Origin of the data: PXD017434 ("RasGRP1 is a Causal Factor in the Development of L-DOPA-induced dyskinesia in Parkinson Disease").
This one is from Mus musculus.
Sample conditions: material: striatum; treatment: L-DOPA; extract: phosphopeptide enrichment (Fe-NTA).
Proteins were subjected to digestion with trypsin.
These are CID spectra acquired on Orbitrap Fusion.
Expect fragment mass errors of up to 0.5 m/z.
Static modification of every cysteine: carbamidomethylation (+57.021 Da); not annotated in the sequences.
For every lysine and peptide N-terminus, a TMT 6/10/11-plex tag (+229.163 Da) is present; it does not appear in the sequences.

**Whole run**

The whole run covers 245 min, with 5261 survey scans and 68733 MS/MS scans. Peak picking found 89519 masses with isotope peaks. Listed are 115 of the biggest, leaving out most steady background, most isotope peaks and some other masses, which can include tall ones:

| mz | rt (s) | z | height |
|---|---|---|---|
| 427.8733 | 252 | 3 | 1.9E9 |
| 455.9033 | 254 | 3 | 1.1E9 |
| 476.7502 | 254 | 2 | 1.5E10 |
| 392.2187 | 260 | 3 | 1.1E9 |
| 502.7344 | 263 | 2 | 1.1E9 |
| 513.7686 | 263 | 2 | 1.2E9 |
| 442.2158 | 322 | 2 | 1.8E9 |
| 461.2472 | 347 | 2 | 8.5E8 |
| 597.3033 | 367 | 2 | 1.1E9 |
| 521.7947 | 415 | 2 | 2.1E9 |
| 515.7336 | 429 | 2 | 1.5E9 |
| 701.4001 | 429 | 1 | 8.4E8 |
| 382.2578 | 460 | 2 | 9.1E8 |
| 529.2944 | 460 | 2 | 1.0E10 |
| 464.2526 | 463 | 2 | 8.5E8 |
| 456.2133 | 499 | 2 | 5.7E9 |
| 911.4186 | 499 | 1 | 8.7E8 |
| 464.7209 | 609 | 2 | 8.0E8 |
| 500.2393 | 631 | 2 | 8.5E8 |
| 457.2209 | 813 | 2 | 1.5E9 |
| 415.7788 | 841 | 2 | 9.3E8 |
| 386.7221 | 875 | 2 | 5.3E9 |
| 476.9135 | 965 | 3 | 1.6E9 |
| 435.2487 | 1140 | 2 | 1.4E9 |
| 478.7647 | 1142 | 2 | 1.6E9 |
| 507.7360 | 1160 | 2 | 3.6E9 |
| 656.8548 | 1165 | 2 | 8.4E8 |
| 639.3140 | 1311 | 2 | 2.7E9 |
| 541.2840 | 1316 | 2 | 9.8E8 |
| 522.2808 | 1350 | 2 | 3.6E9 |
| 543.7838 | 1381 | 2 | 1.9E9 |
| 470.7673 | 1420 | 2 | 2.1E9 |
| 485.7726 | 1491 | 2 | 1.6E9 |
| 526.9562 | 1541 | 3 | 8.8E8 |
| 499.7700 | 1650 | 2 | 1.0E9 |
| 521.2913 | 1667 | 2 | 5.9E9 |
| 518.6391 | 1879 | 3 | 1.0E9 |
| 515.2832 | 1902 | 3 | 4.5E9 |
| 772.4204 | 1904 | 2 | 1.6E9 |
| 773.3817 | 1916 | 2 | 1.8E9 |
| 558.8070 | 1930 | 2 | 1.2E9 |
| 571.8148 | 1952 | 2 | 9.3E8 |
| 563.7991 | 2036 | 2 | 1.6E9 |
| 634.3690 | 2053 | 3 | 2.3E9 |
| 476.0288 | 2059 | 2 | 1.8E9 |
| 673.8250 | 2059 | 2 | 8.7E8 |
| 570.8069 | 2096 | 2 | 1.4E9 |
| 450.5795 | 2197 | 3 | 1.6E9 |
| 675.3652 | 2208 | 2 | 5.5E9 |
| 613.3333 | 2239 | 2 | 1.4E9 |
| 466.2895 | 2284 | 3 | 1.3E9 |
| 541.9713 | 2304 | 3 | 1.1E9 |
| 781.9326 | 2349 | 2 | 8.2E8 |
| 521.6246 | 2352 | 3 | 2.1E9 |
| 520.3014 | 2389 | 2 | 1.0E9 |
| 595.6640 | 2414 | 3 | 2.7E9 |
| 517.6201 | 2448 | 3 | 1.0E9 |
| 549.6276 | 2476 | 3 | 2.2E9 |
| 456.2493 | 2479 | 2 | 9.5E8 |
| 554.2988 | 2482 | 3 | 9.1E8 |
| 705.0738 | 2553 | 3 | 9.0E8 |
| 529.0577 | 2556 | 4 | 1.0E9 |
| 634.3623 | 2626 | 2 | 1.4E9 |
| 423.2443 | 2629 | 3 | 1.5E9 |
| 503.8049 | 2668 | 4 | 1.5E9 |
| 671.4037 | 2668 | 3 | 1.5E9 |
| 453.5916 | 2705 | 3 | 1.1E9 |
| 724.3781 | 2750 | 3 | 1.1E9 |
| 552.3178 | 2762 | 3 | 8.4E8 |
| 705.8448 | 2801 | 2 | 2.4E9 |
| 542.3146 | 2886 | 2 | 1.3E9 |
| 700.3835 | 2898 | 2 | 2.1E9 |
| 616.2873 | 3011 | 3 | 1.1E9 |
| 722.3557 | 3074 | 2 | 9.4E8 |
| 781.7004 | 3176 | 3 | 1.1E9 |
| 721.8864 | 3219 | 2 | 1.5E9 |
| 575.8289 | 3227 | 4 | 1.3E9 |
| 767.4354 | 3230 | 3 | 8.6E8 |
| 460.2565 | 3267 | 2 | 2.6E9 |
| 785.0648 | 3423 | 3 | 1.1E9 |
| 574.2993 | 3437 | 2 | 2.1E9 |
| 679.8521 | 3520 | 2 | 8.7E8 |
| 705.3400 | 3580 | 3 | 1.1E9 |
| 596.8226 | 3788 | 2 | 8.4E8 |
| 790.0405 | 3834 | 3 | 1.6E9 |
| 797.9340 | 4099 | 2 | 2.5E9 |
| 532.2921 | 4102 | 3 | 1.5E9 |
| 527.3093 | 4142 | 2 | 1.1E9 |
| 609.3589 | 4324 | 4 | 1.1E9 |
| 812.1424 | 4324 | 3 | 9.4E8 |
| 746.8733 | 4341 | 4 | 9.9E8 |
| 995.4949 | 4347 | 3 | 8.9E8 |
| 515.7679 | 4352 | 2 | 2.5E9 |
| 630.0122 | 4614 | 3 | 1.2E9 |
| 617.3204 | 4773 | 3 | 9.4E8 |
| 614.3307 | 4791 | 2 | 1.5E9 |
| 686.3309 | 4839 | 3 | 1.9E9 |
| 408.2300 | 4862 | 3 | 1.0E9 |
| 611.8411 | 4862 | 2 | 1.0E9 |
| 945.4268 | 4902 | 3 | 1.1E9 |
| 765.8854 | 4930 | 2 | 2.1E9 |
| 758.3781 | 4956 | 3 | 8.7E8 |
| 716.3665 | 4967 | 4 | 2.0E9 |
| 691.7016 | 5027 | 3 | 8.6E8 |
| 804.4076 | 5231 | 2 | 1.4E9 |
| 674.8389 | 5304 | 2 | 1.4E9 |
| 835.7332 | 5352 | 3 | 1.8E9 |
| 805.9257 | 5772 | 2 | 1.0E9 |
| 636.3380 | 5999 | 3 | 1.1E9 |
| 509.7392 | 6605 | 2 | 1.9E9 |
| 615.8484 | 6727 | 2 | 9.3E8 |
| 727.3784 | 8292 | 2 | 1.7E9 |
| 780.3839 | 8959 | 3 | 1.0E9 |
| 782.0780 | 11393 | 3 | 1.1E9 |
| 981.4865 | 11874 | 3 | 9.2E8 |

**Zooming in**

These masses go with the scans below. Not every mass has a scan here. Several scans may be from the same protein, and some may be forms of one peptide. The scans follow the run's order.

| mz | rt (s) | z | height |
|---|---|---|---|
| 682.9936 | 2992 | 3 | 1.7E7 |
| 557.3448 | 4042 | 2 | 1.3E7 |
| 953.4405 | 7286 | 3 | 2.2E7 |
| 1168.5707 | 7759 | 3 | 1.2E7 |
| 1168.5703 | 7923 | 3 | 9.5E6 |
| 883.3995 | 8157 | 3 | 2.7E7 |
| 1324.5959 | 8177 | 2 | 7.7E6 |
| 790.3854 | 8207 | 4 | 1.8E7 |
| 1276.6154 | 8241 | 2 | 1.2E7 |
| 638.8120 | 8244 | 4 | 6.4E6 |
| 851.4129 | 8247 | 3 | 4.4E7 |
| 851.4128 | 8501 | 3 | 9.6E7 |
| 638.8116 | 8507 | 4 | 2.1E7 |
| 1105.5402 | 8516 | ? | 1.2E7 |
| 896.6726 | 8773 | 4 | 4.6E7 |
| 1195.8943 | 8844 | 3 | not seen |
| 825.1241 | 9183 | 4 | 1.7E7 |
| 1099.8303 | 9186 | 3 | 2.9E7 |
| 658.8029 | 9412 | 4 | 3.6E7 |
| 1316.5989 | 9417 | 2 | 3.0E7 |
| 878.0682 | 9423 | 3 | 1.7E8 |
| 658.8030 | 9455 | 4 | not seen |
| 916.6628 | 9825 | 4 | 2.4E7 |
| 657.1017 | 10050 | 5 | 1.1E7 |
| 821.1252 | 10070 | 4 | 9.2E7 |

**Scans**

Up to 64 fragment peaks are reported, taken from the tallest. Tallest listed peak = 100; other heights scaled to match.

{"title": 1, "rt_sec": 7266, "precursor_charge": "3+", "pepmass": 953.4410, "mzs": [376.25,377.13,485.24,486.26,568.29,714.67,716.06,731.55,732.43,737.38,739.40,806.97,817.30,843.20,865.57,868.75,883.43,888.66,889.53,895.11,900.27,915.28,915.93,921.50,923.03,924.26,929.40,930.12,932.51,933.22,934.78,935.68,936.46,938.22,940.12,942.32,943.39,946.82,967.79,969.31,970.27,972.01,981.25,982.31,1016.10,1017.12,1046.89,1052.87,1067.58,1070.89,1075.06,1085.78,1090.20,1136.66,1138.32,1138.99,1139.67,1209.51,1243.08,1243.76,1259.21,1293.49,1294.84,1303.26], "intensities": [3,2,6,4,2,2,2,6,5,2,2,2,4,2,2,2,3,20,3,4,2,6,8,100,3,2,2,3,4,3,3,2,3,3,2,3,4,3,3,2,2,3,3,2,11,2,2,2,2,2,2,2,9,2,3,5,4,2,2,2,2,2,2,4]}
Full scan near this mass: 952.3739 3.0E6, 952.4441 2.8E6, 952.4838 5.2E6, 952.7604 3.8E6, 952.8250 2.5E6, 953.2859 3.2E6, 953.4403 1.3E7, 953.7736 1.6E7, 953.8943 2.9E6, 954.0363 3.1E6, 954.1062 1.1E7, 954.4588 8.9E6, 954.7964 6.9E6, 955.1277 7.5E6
Rank 1: SVS[Phospho]PGVTQAVVEEHCAS[Phospho]PEEK (40%); alternatively SVS[Phospho]PGVT[Phospho]QAVVEEHCASPEEK (25%); alternatively S[Phospho]VSPGVTQAVVEEHCAS[Phospho]PEEK (15%); alternatively S[Phospho]VS[Phospho]PGVTQAVVEEHCASPEEK (5%)
Positional isomers that this scan does not fully resolve.
From: Microtubule-associated protein 1B (Map1b, P14873)
Explained peaks for the first candidate: 376.25 [y(1) +K], 731.55 [y(4) +PEE], 969.31 [y(6) +AS[Phospho]], 1090.20 [y(17)^2], 1136.66 [b(9)], 981.25 [b(16)^2], 888.66 [y(13)-18^2]

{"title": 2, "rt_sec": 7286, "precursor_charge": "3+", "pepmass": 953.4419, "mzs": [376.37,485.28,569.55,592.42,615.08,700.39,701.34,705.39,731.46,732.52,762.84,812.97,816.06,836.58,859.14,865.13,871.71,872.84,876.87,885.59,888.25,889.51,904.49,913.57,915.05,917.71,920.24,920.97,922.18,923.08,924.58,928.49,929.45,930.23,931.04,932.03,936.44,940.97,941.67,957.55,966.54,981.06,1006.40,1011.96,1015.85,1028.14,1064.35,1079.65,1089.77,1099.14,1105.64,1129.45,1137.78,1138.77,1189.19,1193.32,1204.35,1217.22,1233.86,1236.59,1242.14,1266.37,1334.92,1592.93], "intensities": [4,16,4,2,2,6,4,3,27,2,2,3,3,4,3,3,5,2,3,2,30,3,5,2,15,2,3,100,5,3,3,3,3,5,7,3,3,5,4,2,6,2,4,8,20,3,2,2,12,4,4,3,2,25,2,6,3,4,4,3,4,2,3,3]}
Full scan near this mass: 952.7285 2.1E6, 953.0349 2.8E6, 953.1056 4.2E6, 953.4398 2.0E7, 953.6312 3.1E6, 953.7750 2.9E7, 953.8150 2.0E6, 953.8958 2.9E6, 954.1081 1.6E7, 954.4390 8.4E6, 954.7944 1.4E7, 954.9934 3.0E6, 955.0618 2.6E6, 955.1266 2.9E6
Rank 1: SVS[Phospho]PGVTQAVVEEHCAS[Phospho]PEEK (75%); alternatively S[Phospho]VSPGVTQAVVEEHCAS[Phospho]PEEK (20%)
Positional isomers that this scan does not fully resolve.
From: Microtubule-associated protein 1B (Map1b, P14873)
Explained peaks for the first candidate: 376.37 [y(1) +K], 731.46 [y(4) +PEE], 1129.45 [y(7) +CAS[Phospho]], 762.84 [y(10)^2 +EEH], 1011.96 [y(15)^2], 1138.77 [y(18)^2 +PGV], 836.58 [b(6)], 1592.93 [b(13)], 981.06 [b(16)^2 +HCA], 1242.14 [b(20)^2], 888.25 [y(13)-18^2], 1137.78 [b(10)-98], 1015.85 [b(17)-98^2], 1193.32 [b(20)-98^2], 485.28 [b(3)-98 or y(6)^2], 1089.77 [y(18)-98^2 or y(17)^2], 920.97 [precursor-98^3]

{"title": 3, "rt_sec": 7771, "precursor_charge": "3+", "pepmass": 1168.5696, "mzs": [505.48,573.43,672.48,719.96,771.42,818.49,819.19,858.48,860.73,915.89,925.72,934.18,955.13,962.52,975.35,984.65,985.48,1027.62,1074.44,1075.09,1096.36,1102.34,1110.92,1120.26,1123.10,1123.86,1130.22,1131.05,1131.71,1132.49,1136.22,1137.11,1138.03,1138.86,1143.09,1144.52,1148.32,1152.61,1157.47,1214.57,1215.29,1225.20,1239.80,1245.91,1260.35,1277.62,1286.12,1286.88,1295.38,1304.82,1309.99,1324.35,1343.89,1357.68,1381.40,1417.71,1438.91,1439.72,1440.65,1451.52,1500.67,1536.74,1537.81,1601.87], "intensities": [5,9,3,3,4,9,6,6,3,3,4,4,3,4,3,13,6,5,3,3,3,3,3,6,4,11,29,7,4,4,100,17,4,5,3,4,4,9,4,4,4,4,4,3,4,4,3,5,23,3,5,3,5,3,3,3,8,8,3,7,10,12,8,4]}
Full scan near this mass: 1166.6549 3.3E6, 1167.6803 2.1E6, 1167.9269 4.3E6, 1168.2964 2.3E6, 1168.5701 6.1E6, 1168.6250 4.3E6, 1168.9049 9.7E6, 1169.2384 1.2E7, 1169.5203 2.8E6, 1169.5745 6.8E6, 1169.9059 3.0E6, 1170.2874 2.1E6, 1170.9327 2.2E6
Rank 1: TLEVVSPSQSVTGSAGHTPYYQS[Phospho]PTDEK (98%)
From: Microtubule-associated protein 1B (Map1b, P14873)
Explained peaks: 505.48 [y(2) +EK], 818.49 [y(5) +PTD], 1536.74 [y(10)], 1074.44 [y(17)^2], 1123.86 [y(18)^2 +V], 573.43 [b(3) +TLE], 672.48 [b(4) +V], 858.48 [b(6) +VS], 1601.87 [b(14)], 934.18 [b(17)^2 +AGH], 984.65 [b(18)^2 +T], 1260.35 [b(22)^2], 1500.67 [b(26)^2], 719.96 [y(10)-98^2], 1152.61 [b(9)-18], 1239.80 [b(10)-18], 1451.52 [b(26)-98^2], 1136.22 [precursor-98^3], 1537.81 [y(10)+i]

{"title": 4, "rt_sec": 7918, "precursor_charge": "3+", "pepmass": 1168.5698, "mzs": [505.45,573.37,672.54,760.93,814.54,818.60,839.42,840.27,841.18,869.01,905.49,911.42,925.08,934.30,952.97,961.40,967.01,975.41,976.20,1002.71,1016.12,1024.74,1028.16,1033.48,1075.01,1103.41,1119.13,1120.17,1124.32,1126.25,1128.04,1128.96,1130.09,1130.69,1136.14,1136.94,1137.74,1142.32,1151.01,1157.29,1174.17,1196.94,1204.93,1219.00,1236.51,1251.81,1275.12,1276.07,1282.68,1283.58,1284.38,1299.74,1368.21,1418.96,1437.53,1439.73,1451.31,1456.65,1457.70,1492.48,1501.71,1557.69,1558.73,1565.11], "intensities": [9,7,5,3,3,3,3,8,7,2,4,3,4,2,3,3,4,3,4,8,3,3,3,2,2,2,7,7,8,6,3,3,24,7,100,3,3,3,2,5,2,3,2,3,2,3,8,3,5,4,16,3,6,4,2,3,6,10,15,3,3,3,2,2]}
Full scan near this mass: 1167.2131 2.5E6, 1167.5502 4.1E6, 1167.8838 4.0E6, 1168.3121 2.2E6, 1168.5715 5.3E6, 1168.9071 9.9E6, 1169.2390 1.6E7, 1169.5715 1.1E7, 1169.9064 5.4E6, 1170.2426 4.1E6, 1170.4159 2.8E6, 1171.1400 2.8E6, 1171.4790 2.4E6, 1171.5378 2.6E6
Same precursor as scan 3, but 2 min later. A modification may sit on another residue here, which would move the fragments between the two sites. Recurring here: scan 3's b(3), b(4), y(2) and y(5).
Rank 1: TLEVVS[Phospho]PSQSVTGSAGHTPYYQSPTDEK (65%); alternatively TLEVVSPSQSVTGS[Phospho]AGHTPYYQSPTDEK (5%); alternatively TLEVVSPSQSVT[Phospho]GSAGHTPYYQSPTDEK (5%)
Positional isomers that this scan does not fully resolve.
From: Microtubule-associated protein 1B (Map1b, P14873), if the peptide is right
Explained peaks for the first candidate: 505.45 [y(2) +EK], 818.60 [y(5) +PTD], 1033.48 [y(7) +QS], 1456.65 [y(10) +PYY], 1557.69 [y(11) +T], 573.37 [b(3) +TLE], 672.54 [b(4) +V], 925.08 [b(17)-98^2], 1451.31 [b(26)-98^2], 1136.14 [precursor-98^3], 1558.73 [y(11)+i]

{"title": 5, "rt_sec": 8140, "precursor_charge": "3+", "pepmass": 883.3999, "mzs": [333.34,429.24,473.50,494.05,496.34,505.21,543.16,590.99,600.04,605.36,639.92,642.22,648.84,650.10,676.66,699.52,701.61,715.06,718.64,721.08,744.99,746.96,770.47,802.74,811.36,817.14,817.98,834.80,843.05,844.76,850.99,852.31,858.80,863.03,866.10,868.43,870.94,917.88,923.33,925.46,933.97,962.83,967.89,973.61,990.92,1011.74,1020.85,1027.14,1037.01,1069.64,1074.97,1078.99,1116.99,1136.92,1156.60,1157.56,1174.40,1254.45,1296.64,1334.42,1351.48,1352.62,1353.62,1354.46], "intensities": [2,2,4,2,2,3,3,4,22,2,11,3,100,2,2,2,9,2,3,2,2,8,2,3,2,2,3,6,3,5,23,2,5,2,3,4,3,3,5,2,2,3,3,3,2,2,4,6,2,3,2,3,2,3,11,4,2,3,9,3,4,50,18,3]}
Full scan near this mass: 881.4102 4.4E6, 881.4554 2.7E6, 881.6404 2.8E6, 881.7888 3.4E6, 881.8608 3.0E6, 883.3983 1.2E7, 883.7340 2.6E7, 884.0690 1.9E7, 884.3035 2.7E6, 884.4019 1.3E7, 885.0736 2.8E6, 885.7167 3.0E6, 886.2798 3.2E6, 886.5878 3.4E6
Rank 1: ASLS[Phospho]PM[Oxidation]DEPVPDSES[Phospho]PVEK (70%); alternatively AS[Phospho]LSPM[Oxidation]DEPVPDSES[Phospho]PVEK (20%); alternatively ASLS[Phospho]PM[Oxidation]DEPVPDS[Phospho]ESPVEK (5%)
Positional isomers that this scan does not fully resolve.
From: Microtubule-associated protein 1B (Map1b, P14873)
Explained peaks for the first candidate: 505.21 [y(2) +EK], 701.61 [y(4) +PV], 868.43 [y(5) +S[Phospho]], 1296.64 [y(9)], 648.84 [y(9)^2], 746.96 [y(11)^2 +PV], 811.36 [y(12)^2 +E], 990.92 [y(15)^2 +PM[Oxidation]D], 1156.60 [b(8)], 1352.62 [b(10) +PV], 770.47 [y(5)-98], 600.04 [y(9)-98^2], 639.92 [y(9)-18^2], 850.99 [precursor-98^3], 1157.56 [b(8)+i], 1353.62 [b(10)+i]

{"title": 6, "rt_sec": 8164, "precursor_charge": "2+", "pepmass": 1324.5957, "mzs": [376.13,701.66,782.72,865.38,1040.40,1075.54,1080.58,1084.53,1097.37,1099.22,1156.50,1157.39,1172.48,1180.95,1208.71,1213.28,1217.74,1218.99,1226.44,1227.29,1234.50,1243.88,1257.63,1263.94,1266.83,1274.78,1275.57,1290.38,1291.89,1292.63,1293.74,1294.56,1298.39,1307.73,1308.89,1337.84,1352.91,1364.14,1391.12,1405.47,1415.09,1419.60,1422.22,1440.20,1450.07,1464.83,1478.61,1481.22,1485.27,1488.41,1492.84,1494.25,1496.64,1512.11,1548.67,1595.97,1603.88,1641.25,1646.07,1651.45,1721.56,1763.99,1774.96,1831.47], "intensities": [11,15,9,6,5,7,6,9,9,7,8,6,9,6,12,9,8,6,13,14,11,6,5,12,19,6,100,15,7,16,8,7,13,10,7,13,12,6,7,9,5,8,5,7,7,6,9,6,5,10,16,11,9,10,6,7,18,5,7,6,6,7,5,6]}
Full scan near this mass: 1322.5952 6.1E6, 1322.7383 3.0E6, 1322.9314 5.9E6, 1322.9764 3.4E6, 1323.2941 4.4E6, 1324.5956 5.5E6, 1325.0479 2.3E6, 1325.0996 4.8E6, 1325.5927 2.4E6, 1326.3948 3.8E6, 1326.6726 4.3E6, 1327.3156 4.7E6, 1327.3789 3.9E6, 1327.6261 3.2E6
Rank 1: ASLS[Phospho]PM[Oxidation]DEPVPDSES[Phospho]PVEK (65%); alternatively AS[Phospho]LSPM[Oxidation]DEPVPDSES[Phospho]PVEK (15%); alternatively ASLS[Phospho]PM[Oxidation]DEPVPDS[Phospho]ESPVEK (5%)
Positional isomers that this scan does not fully resolve.
From: Microtubule-associated protein 1B (Map1b, P14873)
Explained peaks for the first candidate: 376.13 [y(1) +K], 701.66 [y(4) +PVE], 1084.53 [y(7) +SES[Phospho]], 1492.84 [y(11)], 1156.50 [b(8)], 1352.91 [b(10) +PV], 1603.88 [y(12)-18], 1275.57 [precursor-98^2], 1157.39 [b(8)+i]

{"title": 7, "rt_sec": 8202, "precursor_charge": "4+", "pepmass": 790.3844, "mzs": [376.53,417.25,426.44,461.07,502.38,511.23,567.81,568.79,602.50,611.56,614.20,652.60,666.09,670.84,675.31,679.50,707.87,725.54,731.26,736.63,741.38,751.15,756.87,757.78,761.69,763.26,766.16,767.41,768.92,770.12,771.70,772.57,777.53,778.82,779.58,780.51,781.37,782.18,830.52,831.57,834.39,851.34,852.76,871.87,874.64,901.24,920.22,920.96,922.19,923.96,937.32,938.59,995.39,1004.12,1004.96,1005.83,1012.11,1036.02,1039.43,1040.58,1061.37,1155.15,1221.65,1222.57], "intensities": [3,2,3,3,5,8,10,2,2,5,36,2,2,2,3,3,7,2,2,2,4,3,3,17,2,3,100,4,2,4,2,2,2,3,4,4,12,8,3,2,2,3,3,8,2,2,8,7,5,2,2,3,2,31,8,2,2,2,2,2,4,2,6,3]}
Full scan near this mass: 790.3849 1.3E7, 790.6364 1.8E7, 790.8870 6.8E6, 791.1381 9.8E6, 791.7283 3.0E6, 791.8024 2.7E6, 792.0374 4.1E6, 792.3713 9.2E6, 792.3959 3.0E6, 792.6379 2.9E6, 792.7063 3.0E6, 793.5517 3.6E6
Rank 1: DYNASASTIS[Phospho]PPSSMEEDKFSK (75%); alternatively DYNASAST[Phospho]ISPPSSMEEDKFSK (10%); alternatively DYNASAS[Phospho]TISPPSSMEEDKFSK (10%)
Positional isomers that this scan does not fully resolve.
From: Microtubule-associated protein 1B (Map1b, P14873)
Explained peaks for the first candidate: 871.87 [y(11)^2], 614.20 [y(12)^3 +P], 1004.12 [y(13)^2 +S[Phospho]], 851.34 [b(6)], 938.59 [b(7) +S], 1039.43 [b(8) +T], 757.78 [b(12)^2], 675.31 [b(4)-18], 567.81 [b(9)-18^2], 1221.65 [b(10)-98], 920.22 [y(12)^2 or b(7)-18], 766.16 [precursor-98^4], 1222.57 [b(10)-98+i]

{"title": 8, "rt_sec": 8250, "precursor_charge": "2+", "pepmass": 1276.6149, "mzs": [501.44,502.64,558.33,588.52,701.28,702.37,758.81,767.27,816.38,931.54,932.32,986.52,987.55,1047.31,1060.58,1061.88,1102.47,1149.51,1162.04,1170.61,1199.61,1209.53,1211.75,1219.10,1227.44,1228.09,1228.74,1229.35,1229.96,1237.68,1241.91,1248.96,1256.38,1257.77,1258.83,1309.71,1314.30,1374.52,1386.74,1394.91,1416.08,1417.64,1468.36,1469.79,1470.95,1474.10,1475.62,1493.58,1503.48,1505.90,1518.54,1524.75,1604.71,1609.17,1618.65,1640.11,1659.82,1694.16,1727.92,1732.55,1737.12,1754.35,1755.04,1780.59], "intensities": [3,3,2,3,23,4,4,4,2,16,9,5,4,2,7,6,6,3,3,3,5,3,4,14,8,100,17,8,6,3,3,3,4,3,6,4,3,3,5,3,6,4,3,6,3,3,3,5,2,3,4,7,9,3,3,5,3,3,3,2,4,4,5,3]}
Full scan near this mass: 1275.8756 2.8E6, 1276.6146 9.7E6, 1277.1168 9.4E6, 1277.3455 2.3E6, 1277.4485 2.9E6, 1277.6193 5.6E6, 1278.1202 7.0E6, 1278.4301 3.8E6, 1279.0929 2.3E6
Rank 1: ASLSPMDEPVPDSES[Phospho]PVEK (85%); alternatively ASLSPMDEPVPDS[Phospho]ESPVEK (15%)
Positional isomers that this scan does not fully resolve.
From: Microtubule-associated protein 1B (Map1b, P14873)
Explained peaks for the first candidate: 1199.61 [y(8)], 501.44 [b(3) +ASL], 588.52 [b(4) +S], 816.38 [b(6) +PM], 931.54 [b(7) +D], 1060.58 [b(8) +E], 986.52 [y(7)-98], 1394.91 [y(11)-98], 1604.71 [y(12)-17], 1228.74 [a(10)], 1228.09 [precursor-98^2]

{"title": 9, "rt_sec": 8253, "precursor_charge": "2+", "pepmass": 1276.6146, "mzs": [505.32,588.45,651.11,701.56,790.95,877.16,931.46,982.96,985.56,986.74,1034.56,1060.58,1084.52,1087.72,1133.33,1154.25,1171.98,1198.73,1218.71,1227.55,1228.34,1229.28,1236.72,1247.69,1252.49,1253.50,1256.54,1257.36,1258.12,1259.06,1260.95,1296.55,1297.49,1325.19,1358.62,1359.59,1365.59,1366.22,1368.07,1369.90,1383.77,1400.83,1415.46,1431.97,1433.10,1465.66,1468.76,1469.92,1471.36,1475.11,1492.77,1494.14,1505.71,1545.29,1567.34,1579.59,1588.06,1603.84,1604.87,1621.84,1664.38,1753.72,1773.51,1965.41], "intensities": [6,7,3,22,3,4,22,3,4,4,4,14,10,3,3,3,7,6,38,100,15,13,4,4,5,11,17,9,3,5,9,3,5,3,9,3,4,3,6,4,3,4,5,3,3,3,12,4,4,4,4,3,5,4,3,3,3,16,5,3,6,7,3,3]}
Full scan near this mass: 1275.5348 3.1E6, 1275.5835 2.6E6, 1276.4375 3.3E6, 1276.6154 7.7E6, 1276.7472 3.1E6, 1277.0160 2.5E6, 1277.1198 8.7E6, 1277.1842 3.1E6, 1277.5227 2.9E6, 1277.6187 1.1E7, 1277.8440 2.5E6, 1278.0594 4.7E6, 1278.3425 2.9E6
Same precursor as scan 8 and at about the same time. Recurring here: scan 8's b(4), b(7) and b(8).
Rank 1: ASLSPMDEPVPDSES[Phospho]PVEK (85%); alternatively ASLSPMDEPVPDS[Phospho]ESPVEK (5%)
Positional isomers that this scan does not fully resolve.
From: Microtubule-associated protein 1B (Map1b, P14873)
Explained peaks for the first candidate: 505.32 [y(2) +EK], 701.56 [y(4) +PV], 1084.52 [y(7) +SES[Phospho]], 1296.55 [y(9) +PD], 1492.77 [y(11) +PV], 1621.84 [y(12) +E], 982.96 [y(15)^2 +PMD], 588.45 [b(4)], 931.46 [b(7) +PMD], 1060.58 [b(8) +E], 1256.54 [b(10) +PV], 1468.76 [b(12) +PD], 1198.73 [y(9)-98], 1603.84 [y(12)-18], 1753.72 [b(15)-98], 1227.55 [precursor-98^2], 1257.36 [b(10)+i], 1469.92 [b(12)+i], 1604.87 [y(12)-18+i]

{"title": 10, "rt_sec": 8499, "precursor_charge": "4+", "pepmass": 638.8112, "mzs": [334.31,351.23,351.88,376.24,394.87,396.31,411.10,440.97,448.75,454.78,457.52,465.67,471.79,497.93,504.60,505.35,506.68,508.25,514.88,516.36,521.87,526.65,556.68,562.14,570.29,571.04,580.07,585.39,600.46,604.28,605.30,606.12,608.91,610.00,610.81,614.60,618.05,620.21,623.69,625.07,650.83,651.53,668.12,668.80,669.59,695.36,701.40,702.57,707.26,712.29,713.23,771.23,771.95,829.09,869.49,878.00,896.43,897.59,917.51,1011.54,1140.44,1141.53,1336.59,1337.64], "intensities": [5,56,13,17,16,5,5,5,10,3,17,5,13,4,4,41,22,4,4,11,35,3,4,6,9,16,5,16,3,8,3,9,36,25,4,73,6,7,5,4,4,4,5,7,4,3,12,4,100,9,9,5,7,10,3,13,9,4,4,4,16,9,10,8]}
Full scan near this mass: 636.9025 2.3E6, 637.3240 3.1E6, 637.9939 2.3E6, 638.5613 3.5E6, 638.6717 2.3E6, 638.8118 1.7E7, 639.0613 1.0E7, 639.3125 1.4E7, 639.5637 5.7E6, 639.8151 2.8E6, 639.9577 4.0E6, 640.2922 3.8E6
Rank 1: ASLS[Phospho]PMDEPVPDSESPVEK (80%); alternatively AS[Phospho]LSPMDEPVPDSESPVEK (20%)
Positional isomers that this scan does not fully resolve.
From: Microtubule-associated protein 1B (Map1b, P14873)
Explained peaks for the first candidate: 376.24 [y(1) +K], 505.35 [y(2) +E], 604.28 [y(3) +V], 701.40 [y(4) +P], 351.23 [y(4)^2], 394.87 [y(5)^2 +S], 917.51 [y(6) +E], 608.91 [y(9)^2 +PDS], 707.26 [y(11)^2 +PV], 829.09 [y(13)^2 +DE], 896.43 [b(6)], 448.75 [b(6)^2], 1011.54 [b(7) +D], 1140.44 [b(8) +E], 1336.59 [b(10) +PV], 521.87 [b(8)-98^2], 570.29 [b(4)-98 or b(9)-98^2], 614.60 [precursor-98^4], 605.30 [y(3)+i], 702.57 [y(4)+i], 897.59 [b(6)+i], 1141.53 [b(8)+i], 1337.64 [b(10)+i]

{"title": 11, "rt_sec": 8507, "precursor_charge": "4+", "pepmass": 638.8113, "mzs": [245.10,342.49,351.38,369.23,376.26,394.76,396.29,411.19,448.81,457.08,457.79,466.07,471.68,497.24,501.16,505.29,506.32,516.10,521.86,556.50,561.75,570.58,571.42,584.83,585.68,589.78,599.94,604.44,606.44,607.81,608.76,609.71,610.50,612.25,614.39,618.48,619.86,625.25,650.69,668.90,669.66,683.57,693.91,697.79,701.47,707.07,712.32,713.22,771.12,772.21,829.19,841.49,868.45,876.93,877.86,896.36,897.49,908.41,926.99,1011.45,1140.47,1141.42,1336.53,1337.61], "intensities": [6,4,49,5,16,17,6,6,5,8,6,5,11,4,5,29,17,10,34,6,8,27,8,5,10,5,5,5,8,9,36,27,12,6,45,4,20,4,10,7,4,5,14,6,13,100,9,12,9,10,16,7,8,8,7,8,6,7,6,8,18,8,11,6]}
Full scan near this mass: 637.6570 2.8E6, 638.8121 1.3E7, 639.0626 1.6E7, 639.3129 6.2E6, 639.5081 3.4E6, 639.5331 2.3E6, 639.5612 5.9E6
Rank 1: ASLS[Phospho]PMDEPVPDSESPVEK (90%); alternatively AS[Phospho]LSPMDEPVPDSESPVEK (5%)
Positional isomers that this scan does not fully resolve.
From: Microtubule-associated protein 1B (Map1b, P14873)
Explained peaks for the first candidate: 376.26 [y(1) +K], 505.29 [y(2) +E], 604.44 [y(3) +V], 701.47 [y(4) +P], 351.38 [y(4)^2], 394.76 [y(5)^2 +S], 608.76 [y(9)^2], 707.07 [y(11)^2 +PV], 829.19 [y(13)^2 +DE], 501.16 [b(3) +ASL], 896.36 [b(6) +S[Phospho]PM], 1011.45 [b(7) +D], 1140.47 [b(8) +E], 1336.53 [b(10) +PV], 599.94 [y(9)-18^2], 521.86 [b(8)-98^2], 868.45 [a(6)], 614.39 [precursor-98^4], 1141.42 [b(8)+i], 1337.61 [b(10)+i]

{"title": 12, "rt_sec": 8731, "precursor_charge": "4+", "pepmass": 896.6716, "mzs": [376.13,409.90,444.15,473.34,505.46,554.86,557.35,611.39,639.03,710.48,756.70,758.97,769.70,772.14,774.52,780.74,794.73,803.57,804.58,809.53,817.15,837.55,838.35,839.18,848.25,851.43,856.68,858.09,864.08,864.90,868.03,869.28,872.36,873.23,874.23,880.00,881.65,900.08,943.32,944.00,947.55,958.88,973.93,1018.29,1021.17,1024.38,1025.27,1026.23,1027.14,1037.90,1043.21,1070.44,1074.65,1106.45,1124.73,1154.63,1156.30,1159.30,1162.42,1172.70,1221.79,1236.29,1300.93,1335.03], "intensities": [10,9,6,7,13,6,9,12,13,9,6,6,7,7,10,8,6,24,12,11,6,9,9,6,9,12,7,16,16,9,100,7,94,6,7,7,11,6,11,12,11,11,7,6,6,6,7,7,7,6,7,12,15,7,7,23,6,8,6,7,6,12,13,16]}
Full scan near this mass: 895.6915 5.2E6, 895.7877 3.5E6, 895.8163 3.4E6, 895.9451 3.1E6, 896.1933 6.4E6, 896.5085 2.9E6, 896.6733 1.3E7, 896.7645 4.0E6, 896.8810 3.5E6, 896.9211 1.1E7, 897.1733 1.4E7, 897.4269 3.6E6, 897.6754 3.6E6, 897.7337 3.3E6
Rank 1: TLEVVS[Phospho]PSQSVTGSAGHTPYYQS[Phospho]PTDEK (25%); alternatively TLEVVSPS[Phospho]QSVTGSAGHTPYYQS[Phospho]PTDEK (15%); alternatively T[Phospho]LEVVSPSQSVTGSAGHTPYYQS[Phospho]PTDEK (15%); alternatively TLEVVSPSQS[Phospho]VTGSAGHTPYYQS[Phospho]PTDEK (10%)
Positional isomers that this scan does not fully resolve.
From: Microtubule-associated protein 1B (Map1b, P14873), if the peptide is right
Explained peaks for the first candidate: 376.13 [y(1) +K], 505.46 [y(2) +E], 409.90 [y(5)^2 +PTD], 557.35 [y(7)^2 +QS[Phospho]], 639.03 [y(8)^2 +Y], 1074.65 [y(17)^2], 973.93 [b(17)^2], 1154.63 [b(20)^2 +TPY], 1236.29 [b(21)^2 +Y], 868.03 [b(15)-18^2], 856.68 [b(16)-98^2], 1335.03 [b(23)-98^2], 872.36 [precursor-98^4]

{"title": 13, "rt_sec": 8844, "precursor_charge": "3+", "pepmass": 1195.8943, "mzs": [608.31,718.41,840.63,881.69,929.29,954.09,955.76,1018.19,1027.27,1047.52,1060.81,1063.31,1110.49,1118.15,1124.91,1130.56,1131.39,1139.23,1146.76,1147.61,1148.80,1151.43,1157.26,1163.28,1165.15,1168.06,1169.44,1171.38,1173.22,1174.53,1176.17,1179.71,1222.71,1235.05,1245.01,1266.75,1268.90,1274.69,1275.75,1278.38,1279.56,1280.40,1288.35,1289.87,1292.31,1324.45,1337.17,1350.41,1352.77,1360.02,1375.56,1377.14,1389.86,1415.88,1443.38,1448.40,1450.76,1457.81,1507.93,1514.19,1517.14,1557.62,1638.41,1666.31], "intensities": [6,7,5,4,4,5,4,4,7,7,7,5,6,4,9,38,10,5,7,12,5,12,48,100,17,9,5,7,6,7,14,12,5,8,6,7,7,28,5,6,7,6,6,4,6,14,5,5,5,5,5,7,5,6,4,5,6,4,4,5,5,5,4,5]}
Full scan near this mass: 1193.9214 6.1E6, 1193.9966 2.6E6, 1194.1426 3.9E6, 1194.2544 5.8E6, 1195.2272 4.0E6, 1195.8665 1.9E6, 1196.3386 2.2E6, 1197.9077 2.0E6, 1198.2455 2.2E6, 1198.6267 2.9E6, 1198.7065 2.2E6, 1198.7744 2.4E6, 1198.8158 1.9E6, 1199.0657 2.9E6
Rank 1: not identified

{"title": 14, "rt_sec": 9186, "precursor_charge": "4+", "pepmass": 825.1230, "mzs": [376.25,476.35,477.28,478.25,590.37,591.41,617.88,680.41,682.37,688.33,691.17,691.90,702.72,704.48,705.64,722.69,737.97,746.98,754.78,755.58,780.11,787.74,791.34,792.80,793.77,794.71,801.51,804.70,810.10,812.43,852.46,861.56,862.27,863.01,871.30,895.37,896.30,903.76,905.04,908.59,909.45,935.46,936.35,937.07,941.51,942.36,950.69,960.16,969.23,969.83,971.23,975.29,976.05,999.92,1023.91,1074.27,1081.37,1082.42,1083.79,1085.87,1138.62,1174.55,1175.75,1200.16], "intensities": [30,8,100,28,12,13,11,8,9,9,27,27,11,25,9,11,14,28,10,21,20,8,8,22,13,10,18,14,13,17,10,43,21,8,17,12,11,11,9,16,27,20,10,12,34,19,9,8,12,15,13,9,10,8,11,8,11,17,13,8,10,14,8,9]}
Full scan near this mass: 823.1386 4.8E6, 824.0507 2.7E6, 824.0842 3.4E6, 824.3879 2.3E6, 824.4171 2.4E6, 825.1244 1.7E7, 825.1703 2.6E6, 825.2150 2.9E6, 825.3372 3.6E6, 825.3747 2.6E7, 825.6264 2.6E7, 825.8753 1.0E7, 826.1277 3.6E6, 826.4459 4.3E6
Rank 1: DVM[Oxidation]SDETNNEETES[Phospho]PSQEFVNITK (70%); alternatively DVM[Oxidation]SDETNNEET[Phospho]ESPSQEFVNITK (10%); alternatively DVM[Oxidation]SDETNNEETESPS[Phospho]QEFVNITK (10%)
Positional isomers that this scan does not fully resolve.
From: Microtubule-associated protein 1B (Map1b, P14873)
Explained peaks for the first candidate: 376.25 [y(1) +K], 477.28 [y(2) +T], 590.37 [y(3) +I], 704.48 [y(4) +N], 950.69 [y(6) +FV], 780.11 [y(11)^2], 1023.91 [y(15)^2], 591.41 [b(3) +DVM[Oxidation]], 1174.55 [b(18)^2], 861.56 [b(13)-18^2], 905.04 [b(14)-98^2], 478.25 [y(2)+i], 705.64 [y(4)+i]

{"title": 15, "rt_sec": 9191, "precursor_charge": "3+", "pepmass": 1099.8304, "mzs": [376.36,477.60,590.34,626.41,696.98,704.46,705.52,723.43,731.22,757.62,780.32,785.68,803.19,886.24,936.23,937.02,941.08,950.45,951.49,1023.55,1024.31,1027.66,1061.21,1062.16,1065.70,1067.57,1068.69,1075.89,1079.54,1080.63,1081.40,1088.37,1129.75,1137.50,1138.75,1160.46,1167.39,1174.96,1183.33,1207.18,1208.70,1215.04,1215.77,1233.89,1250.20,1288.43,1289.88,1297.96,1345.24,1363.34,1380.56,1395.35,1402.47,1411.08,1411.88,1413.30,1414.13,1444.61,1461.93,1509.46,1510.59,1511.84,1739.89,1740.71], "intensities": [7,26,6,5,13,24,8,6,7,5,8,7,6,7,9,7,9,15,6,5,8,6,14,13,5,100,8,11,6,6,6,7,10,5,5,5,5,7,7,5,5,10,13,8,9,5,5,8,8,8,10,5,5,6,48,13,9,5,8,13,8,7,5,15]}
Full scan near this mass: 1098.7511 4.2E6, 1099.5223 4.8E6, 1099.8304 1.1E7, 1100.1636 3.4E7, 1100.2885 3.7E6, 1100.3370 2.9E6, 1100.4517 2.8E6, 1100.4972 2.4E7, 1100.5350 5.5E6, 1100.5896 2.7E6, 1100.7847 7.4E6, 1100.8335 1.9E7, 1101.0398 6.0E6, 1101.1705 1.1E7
Rank 1: DVM[Oxidation]SDETNNEETES[Phospho]PSQEFVNITK (80%); alternatively DVM[Oxidation]SDETNNEETESPS[Phospho]QEFVNITK (15%)
Positional isomers that this scan does not fully resolve.
From: Microtubule-associated protein 1B (Map1b, P14873)
Explained peaks for the first candidate: 376.36 [y(1) +K], 477.60 [y(2) +T], 590.34 [y(3) +I], 704.46 [y(4) +N], 950.45 [y(6) +FV], 1079.54 [y(7) +E], 1024.31 [y(15)^2], 1023.55 [b(7)], 1137.50 [b(8) +N], 1380.56 [b(10) +NE], 1509.46 [b(11) +E], 1739.89 [b(13) +TE], 1411.08 [b(22)^2], 1345.24 [y(21)-18^2], 1061.21 [b(17)-98^2], 1067.57 [precursor-98^3], 705.52 [y(4)+i], 951.49 [y(6)+i], 1510.59 [b(11)+i]

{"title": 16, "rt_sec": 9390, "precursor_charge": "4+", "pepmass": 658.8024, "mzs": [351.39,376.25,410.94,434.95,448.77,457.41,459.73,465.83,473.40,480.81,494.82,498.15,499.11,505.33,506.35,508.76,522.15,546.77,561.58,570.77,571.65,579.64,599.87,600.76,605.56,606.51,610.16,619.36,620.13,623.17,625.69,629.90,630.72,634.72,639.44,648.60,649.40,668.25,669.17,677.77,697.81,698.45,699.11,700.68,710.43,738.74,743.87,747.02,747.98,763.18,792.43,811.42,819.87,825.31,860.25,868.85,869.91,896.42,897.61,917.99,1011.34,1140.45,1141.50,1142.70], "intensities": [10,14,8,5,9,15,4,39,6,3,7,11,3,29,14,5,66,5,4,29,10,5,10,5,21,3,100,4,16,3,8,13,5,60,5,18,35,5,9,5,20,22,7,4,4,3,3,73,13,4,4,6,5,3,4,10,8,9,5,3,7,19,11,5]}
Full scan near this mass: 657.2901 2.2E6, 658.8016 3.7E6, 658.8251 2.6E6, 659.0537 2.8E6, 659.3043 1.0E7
Compared with scan 11, this peptide measures about 79.96 Da heavier. The peaks in common include scan 11's b(6), b(7), b(8), y(1), y(2) and y(4)^2. Moved by the same mass, divided by the ion's charge: scan 11's y(9)^2 to 648.60, y(11)^2 to 747.02, y(13)^2 to 868.85.
Rank 1: ASLS[Phospho]PMDEPVPDSES[Phospho]PVEK (75%); alternatively AS[Phospho]LSPMDEPVPDSES[Phospho]PVEK (15%); alternatively ASLS[Phospho]PMDEPVPDS[Phospho]ESPVEK (5%)
Positional isomers that this scan does not fully resolve.
From: Microtubule-associated protein 1B (Map1b, P14873)
Explained peaks for the first candidate: 376.25 [y(1) +K], 505.33 [y(2) +E], 351.39 [y(4)^2 +PV], 648.60 [y(9)^2], 698.45 [y(10)^2 +V], 747.02 [y(11)^2 +P], 811.42 [y(12)^2 +E], 868.85 [y(13)^2 +D], 896.42 [b(6)], 448.77 [b(6)^2], 1011.34 [b(7) +D], 1140.45 [b(8) +E], 619.36 [b(9)^2 +P], 669.17 [b(10)^2 +V], 599.87 [y(9)-98^2], 819.87 [y(13)-98^2], 610.16 [b(9)-18^2], 620.13 [b(10)-98^2], 473.40 [a(3)], 570.77 [b(9)-98^2 or b(8)^2], 634.72 [precursor-98^4], 897.61 [b(6)+i], 1141.50 [b(8)+i]

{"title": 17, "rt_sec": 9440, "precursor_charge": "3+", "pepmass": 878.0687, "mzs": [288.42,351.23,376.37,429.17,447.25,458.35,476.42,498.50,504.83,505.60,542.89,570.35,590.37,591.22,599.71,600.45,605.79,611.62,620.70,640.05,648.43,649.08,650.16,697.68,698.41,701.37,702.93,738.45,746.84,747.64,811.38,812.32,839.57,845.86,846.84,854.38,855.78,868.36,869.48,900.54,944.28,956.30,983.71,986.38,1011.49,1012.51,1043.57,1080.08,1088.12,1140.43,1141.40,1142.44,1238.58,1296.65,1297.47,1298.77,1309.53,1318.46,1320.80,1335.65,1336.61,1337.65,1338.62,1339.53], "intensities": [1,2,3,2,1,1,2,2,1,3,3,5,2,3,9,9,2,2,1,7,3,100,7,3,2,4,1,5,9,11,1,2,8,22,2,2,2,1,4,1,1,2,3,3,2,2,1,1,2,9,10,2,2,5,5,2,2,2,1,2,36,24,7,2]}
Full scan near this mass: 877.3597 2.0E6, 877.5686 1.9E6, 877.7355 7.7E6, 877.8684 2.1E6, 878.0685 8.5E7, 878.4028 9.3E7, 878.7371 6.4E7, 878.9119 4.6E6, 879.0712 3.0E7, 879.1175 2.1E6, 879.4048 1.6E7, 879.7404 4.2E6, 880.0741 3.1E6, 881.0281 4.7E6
Compared with scan 11, the neutral mass is about 79.97 Da heavier. Recurring here: scan 11's b(7), b(8), b(10), y(1), y(4) and y(4)^2. Moved by the same mass, divided by the ion's charge: that scan's y(9)^2 to 649.08, y(11)^2 to 746.84.
Rank 1: ASLS[Phospho]PMDEPVPDSES[Phospho]PVEK (65%); alternatively AS[Phospho]LSPMDEPVPDSES[Phospho]PVEK (25%)
Positional isomers that this scan does not fully resolve.
From: Microtubule-associated protein 1B (Map1b, P14873)
Explained peaks for the first candidate: 376.37 [y(1) +K], 701.37 [y(4) +PVE], 351.23 [y(4)^2], 542.89 [y(7)^2 +SES[Phospho]], 600.45 [y(8)^2 +D], 1296.65 [y(9) +P], 649.08 [y(9)^2], 746.84 [y(11)^2 +PV], 1011.49 [b(7)], 1140.43 [b(8) +E], 1336.61 [b(10) +PV], 986.38 [y(7)-98], 599.71 [y(9)-98^2], 1238.58 [b(10)-98], 1335.65 [b(11)-98], 845.86 [precursor-98^3], 1297.47 [y(9)+i], 1337.65 [b(10)+i]

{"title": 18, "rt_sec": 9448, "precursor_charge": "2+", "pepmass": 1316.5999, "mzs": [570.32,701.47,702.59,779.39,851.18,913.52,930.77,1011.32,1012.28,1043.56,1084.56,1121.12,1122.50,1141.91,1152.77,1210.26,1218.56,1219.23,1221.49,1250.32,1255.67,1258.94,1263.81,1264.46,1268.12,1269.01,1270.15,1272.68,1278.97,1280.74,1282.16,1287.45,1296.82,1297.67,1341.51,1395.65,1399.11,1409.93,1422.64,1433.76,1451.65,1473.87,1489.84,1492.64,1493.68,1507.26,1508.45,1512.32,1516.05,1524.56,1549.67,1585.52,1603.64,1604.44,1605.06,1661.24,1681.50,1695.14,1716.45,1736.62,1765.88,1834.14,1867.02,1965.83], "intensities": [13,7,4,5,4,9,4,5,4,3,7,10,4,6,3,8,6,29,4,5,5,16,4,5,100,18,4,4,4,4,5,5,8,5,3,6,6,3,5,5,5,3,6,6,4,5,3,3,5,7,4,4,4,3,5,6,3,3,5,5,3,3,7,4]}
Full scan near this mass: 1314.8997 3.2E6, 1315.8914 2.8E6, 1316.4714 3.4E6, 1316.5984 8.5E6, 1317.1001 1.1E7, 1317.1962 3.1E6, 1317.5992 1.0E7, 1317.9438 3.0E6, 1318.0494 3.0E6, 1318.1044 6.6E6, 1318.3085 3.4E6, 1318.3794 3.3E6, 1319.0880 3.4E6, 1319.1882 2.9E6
Relative to scan 9, the neutral mass is about 79.97 Da heavier. Recurring here: that scan's y(4), y(7) and y(11). Shifted by that mass: that scan's b(7) to 1011.32.
Rank 1: ASLS[Phospho]PMDEPVPDSES[Phospho]PVEK (60%); alternatively AS[Phospho]LSPMDEPVPDSES[Phospho]PVEK (25%); alternatively ASLS[Phospho]PMDEPVPDS[Phospho]ESPVEK (10%)
Positional isomers that this scan does not fully resolve.
From: Microtubule-associated protein 1B (Map1b, P14873)
Explained peaks for the first candidate: 701.47 [y(4)], 1084.56 [y(7) +SES[Phospho]], 1395.65 [y(10) +VPD], 1492.64 [y(11) +P], 1011.32 [b(7)], 1433.76 [b(11)], 1603.64 [y(12)-18], 1867.02 [y(15)-98], 570.32 [b(4)-98], 913.52 [b(7)-98], 1122.50 [b(8)-18], 702.59 [y(4)+i], 1012.28 [b(7)+i], 1493.68 [y(11)+i], 1604.44 [y(12)-18+i]

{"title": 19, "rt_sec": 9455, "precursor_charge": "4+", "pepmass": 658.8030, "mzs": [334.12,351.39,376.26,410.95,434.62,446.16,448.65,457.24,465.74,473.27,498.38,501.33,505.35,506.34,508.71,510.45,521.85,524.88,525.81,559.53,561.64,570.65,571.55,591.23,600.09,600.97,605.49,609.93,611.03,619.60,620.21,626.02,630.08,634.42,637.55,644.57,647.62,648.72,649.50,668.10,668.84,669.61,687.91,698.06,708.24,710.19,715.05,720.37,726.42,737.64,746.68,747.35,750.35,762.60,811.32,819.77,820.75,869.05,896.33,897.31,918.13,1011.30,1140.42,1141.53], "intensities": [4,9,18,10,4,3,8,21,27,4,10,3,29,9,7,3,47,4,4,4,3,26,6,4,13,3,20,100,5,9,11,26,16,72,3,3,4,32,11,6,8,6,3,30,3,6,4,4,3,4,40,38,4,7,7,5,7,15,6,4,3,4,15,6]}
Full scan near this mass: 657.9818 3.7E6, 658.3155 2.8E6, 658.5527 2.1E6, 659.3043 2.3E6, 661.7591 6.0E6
Compared with scan 11, the neutral mass is about 79.97 Da heavier. The peaks in common include scan 11's b(3), b(6), b(7), b(8), y(1), y(2) and y(4)^2. Shifted by that mass, divided by the ion's charge: scan 11's y(9)^2 to 648.72, y(11)^2 to 746.68, y(13)^2 to 869.05.
Rank 1: ASLS[Phospho]PMDEPVPDSES[Phospho]PVEK (90%); alternatively ASLS[Phospho]PMDEPVPDS[Phospho]ESPVEK (5%)
Positional isomers that this scan does not fully resolve.
From: Microtubule-associated protein 1B (Map1b, P14873)
Explained peaks for the first candidate: 376.26 [y(1) +K], 505.35 [y(2) +E], 351.39 [y(4)^2 +PV], 648.72 [y(9)^2], 746.68 [y(11)^2 +PV], 811.32 [y(12)^2 +E], 869.05 [y(13)^2 +D], 501.33 [b(3) +ASL], 896.33 [b(6) +S[Phospho]PM], 1011.30 [b(7) +D], 1140.42 [b(8) +E], 762.60 [y(12)-98^2], 620.21 [b(10)-98^2], 473.27 [a(3)], 570.65 [b(9)-98^2 or b(8)^2], 600.09 [y(9)-98^2 or y(8)^2], 668.84 [b(10)^2 or b(11)-98^2], 698.06 [y(11)-98^2 or y(10)^2], 634.42 [precursor-98^4], 506.34 [y(2)+i], 897.31 [b(6)+i], 1141.53 [b(8)+i]

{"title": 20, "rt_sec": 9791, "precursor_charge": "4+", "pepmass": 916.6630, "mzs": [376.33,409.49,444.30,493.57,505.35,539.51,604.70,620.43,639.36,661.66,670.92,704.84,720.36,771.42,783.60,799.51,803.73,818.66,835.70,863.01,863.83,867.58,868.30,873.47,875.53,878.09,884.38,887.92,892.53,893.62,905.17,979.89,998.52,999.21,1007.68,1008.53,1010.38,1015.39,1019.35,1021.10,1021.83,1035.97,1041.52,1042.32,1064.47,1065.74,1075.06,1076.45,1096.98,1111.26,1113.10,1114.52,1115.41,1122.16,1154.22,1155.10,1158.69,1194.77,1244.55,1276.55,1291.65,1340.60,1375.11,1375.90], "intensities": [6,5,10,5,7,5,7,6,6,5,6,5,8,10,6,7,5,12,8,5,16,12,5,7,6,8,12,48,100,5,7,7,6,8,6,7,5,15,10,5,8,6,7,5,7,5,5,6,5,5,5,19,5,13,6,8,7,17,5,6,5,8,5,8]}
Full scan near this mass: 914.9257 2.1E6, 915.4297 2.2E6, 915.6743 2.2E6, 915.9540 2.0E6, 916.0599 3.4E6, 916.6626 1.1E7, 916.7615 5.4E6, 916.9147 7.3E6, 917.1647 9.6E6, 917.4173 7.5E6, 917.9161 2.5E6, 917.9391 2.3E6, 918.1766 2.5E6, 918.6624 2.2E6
Rank 1: TLEVVS[Phospho]PSQSVTGSAGHT[Phospho]PYYQS[Phospho]PTDEK (30%); alternatively TLEVVS[Phospho]PSQSVTGS[Phospho]AGHTPYYQS[Phospho]PTDEK (25%); alternatively TLEVVS[Phospho]PSQSVT[Phospho]GSAGHTPYYQS[Phospho]PTDEK (15%); alternatively TLEVVS[Phospho]PSQS[Phospho]VTGSAGHTPYYQS[Phospho]PTDEK (10%)
Positional isomers that this scan does not fully resolve.
From: Microtubule-associated protein 1B (Map1b, P14873), if the peptide is right
Explained peaks for the first candidate: 376.33 [y(1) +K], 505.35 [y(2) +E], 620.43 [y(3) +D], 818.66 [y(5) +PT], 1276.55 [y(8) +YQS[Phospho]], 1114.52 [y(17)^2], 444.30 [b(2) +TL], 771.42 [b(5) +EVV], 1113.10 [b(19)^2], 1194.77 [b(20)^2 +Y], 1155.10 [y(18)-18^2], 1158.69 [y(19)-98^2], 892.53 [precursor-98^4]

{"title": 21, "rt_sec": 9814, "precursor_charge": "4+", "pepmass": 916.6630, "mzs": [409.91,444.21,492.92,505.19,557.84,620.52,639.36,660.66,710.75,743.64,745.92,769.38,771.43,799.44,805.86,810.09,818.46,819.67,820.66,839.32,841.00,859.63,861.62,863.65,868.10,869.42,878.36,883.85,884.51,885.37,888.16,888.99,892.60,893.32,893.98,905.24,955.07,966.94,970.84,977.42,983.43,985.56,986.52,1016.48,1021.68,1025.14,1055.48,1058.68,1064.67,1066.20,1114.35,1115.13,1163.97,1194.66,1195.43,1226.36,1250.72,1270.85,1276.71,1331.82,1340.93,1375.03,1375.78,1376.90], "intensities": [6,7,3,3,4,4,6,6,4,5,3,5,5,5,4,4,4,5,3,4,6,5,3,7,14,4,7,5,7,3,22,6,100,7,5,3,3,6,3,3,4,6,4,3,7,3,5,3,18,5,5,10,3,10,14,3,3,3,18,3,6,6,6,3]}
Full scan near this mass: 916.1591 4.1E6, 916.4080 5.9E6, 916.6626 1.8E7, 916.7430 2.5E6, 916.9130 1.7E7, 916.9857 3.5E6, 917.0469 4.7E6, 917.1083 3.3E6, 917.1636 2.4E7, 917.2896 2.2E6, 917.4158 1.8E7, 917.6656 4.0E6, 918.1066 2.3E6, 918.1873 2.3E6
Rank 1: TLEVVS[Phospho]PSQSVTGS[Phospho]AGHTPYYQS[Phospho]PTDEK (65%); alternatively TLEVVSPS[Phospho]QSVTGS[Phospho]AGHTPYYQS[Phospho]PTDEK (10%); alternatively TLEVVSPS[Phospho]QSVTGSAGHT[Phospho]PYYQS[Phospho]PTDEK (10%)
Positional isomers that this scan does not fully resolve.
From: Microtubule-associated protein 1B (Map1b, P14873)
Explained peaks for the first candidate: 620.52 [y(3) +DEK], 818.46 [y(5) +PT], 985.56 [y(6) +S[Phospho]], 1276.71 [y(8) +YQ], 888.16 [y(12)^2], 771.43 [b(5)], 1250.72 [b(9)], 1194.66 [b(20)^2], 868.10 [b(15)-98^2], 892.60 [precursor-98^4]

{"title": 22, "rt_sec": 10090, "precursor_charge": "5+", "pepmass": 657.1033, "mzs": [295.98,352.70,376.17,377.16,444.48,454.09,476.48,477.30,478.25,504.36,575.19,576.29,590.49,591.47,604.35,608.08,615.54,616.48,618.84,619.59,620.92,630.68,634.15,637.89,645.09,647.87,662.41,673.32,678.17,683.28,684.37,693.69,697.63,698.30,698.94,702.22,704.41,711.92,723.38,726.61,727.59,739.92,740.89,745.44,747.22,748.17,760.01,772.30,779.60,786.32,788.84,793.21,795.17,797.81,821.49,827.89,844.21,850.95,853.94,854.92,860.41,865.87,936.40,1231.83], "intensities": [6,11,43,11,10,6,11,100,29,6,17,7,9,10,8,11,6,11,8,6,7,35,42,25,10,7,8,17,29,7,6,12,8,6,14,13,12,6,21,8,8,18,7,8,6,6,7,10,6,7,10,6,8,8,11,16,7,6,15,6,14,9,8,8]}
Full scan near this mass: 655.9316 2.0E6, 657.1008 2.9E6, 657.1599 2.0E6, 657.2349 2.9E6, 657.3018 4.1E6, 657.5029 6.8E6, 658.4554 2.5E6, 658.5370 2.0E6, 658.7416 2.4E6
Rank 1: DVMSDETNNEETES[Phospho]PSQEFVNITK (65%); alternatively DVMSDETNNEET[Phospho]ESPSQEFVNITK (10%); alternatively DVMSDET[Phospho]NNEETESPSQEFVNITK (5%)
Positional isomers that this scan does not fully resolve.
From: Microtubule-associated protein 1B (Map1b, P14873), if the peptide is right
Explained peaks for the first candidate: 376.17 [y(1) +K], 477.30 [y(2) +T], 590.49 [y(3) +I], 704.41 [y(4) +N], 352.70 [y(4)^2], 604.35 [y(8)^2], 647.87 [y(9)^2 +S], 575.19 [b(3) +DVM], 662.41 [b(4) +S], 797.81 [b(12)^2], 788.84 [b(12)-18^2], 637.89 [precursor-98^5], 377.16 [y(1)+i], 478.25 [y(2)+i], 576.29 [b(3)+i]

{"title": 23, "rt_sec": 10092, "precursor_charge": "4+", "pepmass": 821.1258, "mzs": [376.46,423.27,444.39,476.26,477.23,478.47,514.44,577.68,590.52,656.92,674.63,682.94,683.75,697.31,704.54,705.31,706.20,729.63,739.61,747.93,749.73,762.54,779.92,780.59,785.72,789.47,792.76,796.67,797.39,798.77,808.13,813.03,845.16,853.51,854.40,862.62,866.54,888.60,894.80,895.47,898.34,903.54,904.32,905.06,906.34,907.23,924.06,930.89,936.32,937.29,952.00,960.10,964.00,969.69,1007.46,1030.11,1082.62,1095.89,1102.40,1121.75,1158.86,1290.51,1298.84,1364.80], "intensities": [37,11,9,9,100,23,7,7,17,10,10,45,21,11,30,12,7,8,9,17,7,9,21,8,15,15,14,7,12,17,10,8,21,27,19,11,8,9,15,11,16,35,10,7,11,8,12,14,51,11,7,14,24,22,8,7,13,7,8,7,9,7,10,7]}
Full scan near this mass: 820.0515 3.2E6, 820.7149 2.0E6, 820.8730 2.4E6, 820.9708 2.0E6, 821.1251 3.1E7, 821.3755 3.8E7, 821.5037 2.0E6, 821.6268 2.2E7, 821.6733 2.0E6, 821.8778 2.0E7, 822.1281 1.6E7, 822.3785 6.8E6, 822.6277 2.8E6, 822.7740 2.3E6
Rank 1: DVMSDETNNEETES[Phospho]PSQEFVNITK (75%); alternatively DVMSDETNNEETESPS[Phospho]QEFVNITK (20%)
Positional isomers that this scan does not fully resolve.
From: Microtubule-associated protein 1B (Map1b, P14873)
Explained peaks for the first candidate: 376.46 [y(1) +K], 477.23 [y(2) +T], 590.52 [y(3) +I], 704.54 [y(4) +N], 779.92 [y(11)^2], 444.39 [b(2) +DV], 906.34 [b(6)], 1007.46 [b(7) +T], 1121.75 [b(8) +N], 1364.80 [b(10) +NE], 682.94 [b(10)^2], 862.62 [b(13)^2 +ETE], 1102.40 [b(17)^2], 853.51 [b(13)-18^2], 907.23 [b(6)+i]

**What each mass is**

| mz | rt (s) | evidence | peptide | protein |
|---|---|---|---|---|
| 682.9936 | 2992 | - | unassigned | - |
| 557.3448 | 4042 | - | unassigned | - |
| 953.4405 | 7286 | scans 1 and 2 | SVS[Phospho]PGVTQAVVEEHCAS[Phospho]PEEK (site uncertain) | Map1b |
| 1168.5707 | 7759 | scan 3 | TLEVVSPSQSVTGSAGHTPYYQS[Phospho]PTDEK | Map1b |
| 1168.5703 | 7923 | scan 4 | TLEVVS[Phospho]PSQSVTGSAGHTPYYQSPTDEK (uncertain) | Map1b, if the peptide is right |
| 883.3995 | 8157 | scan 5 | ASLS[Phospho]PM[Oxidation]DEPVPDSES[Phospho]PVEK (site uncertain) | Map1b |
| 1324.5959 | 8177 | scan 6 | ASLS[Phospho]PM[Oxidation]DEPVPDSES[Phospho]PVEK (site uncertain) | Map1b |
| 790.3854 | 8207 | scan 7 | DYNASASTIS[Phospho]PPSSMEEDKFSK (site uncertain) | Map1b |
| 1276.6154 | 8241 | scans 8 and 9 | ASLSPMDEPVPDSES[Phospho]PVEK (site uncertain) | Map1b |
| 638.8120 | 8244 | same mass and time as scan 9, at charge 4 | ASLSPMDEPVPDSES[Phospho]PVEK (site uncertain) | Map1b |
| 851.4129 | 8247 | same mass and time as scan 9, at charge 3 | ASLSPMDEPVPDSES[Phospho]PVEK (site uncertain) | Map1b |
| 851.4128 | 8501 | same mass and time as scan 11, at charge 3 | ASLS[Phospho]PMDEPVPDSESPVEK (site uncertain) | Map1b |
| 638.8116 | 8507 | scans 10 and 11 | ASLS[Phospho]PMDEPVPDSESPVEK (site uncertain) | Map1b |
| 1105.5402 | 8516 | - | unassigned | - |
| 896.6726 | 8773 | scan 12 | TLEVVS[Phospho]PSQSVTGSAGHTPYYQS[Phospho]PTDEK (only a guess) | Map1b, if the peptide is right |
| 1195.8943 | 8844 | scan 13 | unassigned | - |
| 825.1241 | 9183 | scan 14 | DVM[Oxidation]SDETNNEETES[Phospho]PSQEFVNITK (site uncertain) | Map1b |
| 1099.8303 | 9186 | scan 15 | DVM[Oxidation]SDETNNEETES[Phospho]PSQEFVNITK (site uncertain) | Map1b |
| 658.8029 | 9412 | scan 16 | ASLS[Phospho]PMDEPVPDSES[Phospho]PVEK (site uncertain) | Map1b |
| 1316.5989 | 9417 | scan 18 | ASLS[Phospho]PMDEPVPDSES[Phospho]PVEK (site uncertain) | Map1b |
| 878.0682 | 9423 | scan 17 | ASLS[Phospho]PMDEPVPDSES[Phospho]PVEK (site uncertain) | Map1b |
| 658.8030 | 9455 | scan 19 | ASLS[Phospho]PMDEPVPDSES[Phospho]PVEK (site uncertain) | Map1b |
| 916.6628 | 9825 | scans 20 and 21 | TLEVVS[Phospho]PSQSVTGS[Phospho]AGHTPYYQS[Phospho]PTDEK (site uncertain) | Map1b |
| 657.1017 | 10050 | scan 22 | DVMSDETNNEETES[Phospho]PSQEFVNITK (uncertain) | Map1b, if the peptide is right |
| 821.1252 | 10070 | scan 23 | DVMSDETNNEETES[Phospho]PSQEFVNITK (site uncertain) | Map1b |

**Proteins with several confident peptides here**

- Scans 1, 2, 3, 5, 6, 7, 8, 9, 10, 11, 14, 15, 16, 17, 18, 19, 21 and 23: 5 peptides of Microtubule-associated protein 1B (Map1b, P14873). These scans cover residues 1138-1161, 1195-1216, 1291-1339 and 1370-1388 of its 2464 residues. Scans 4, 12, 20 and 22 may belong here too.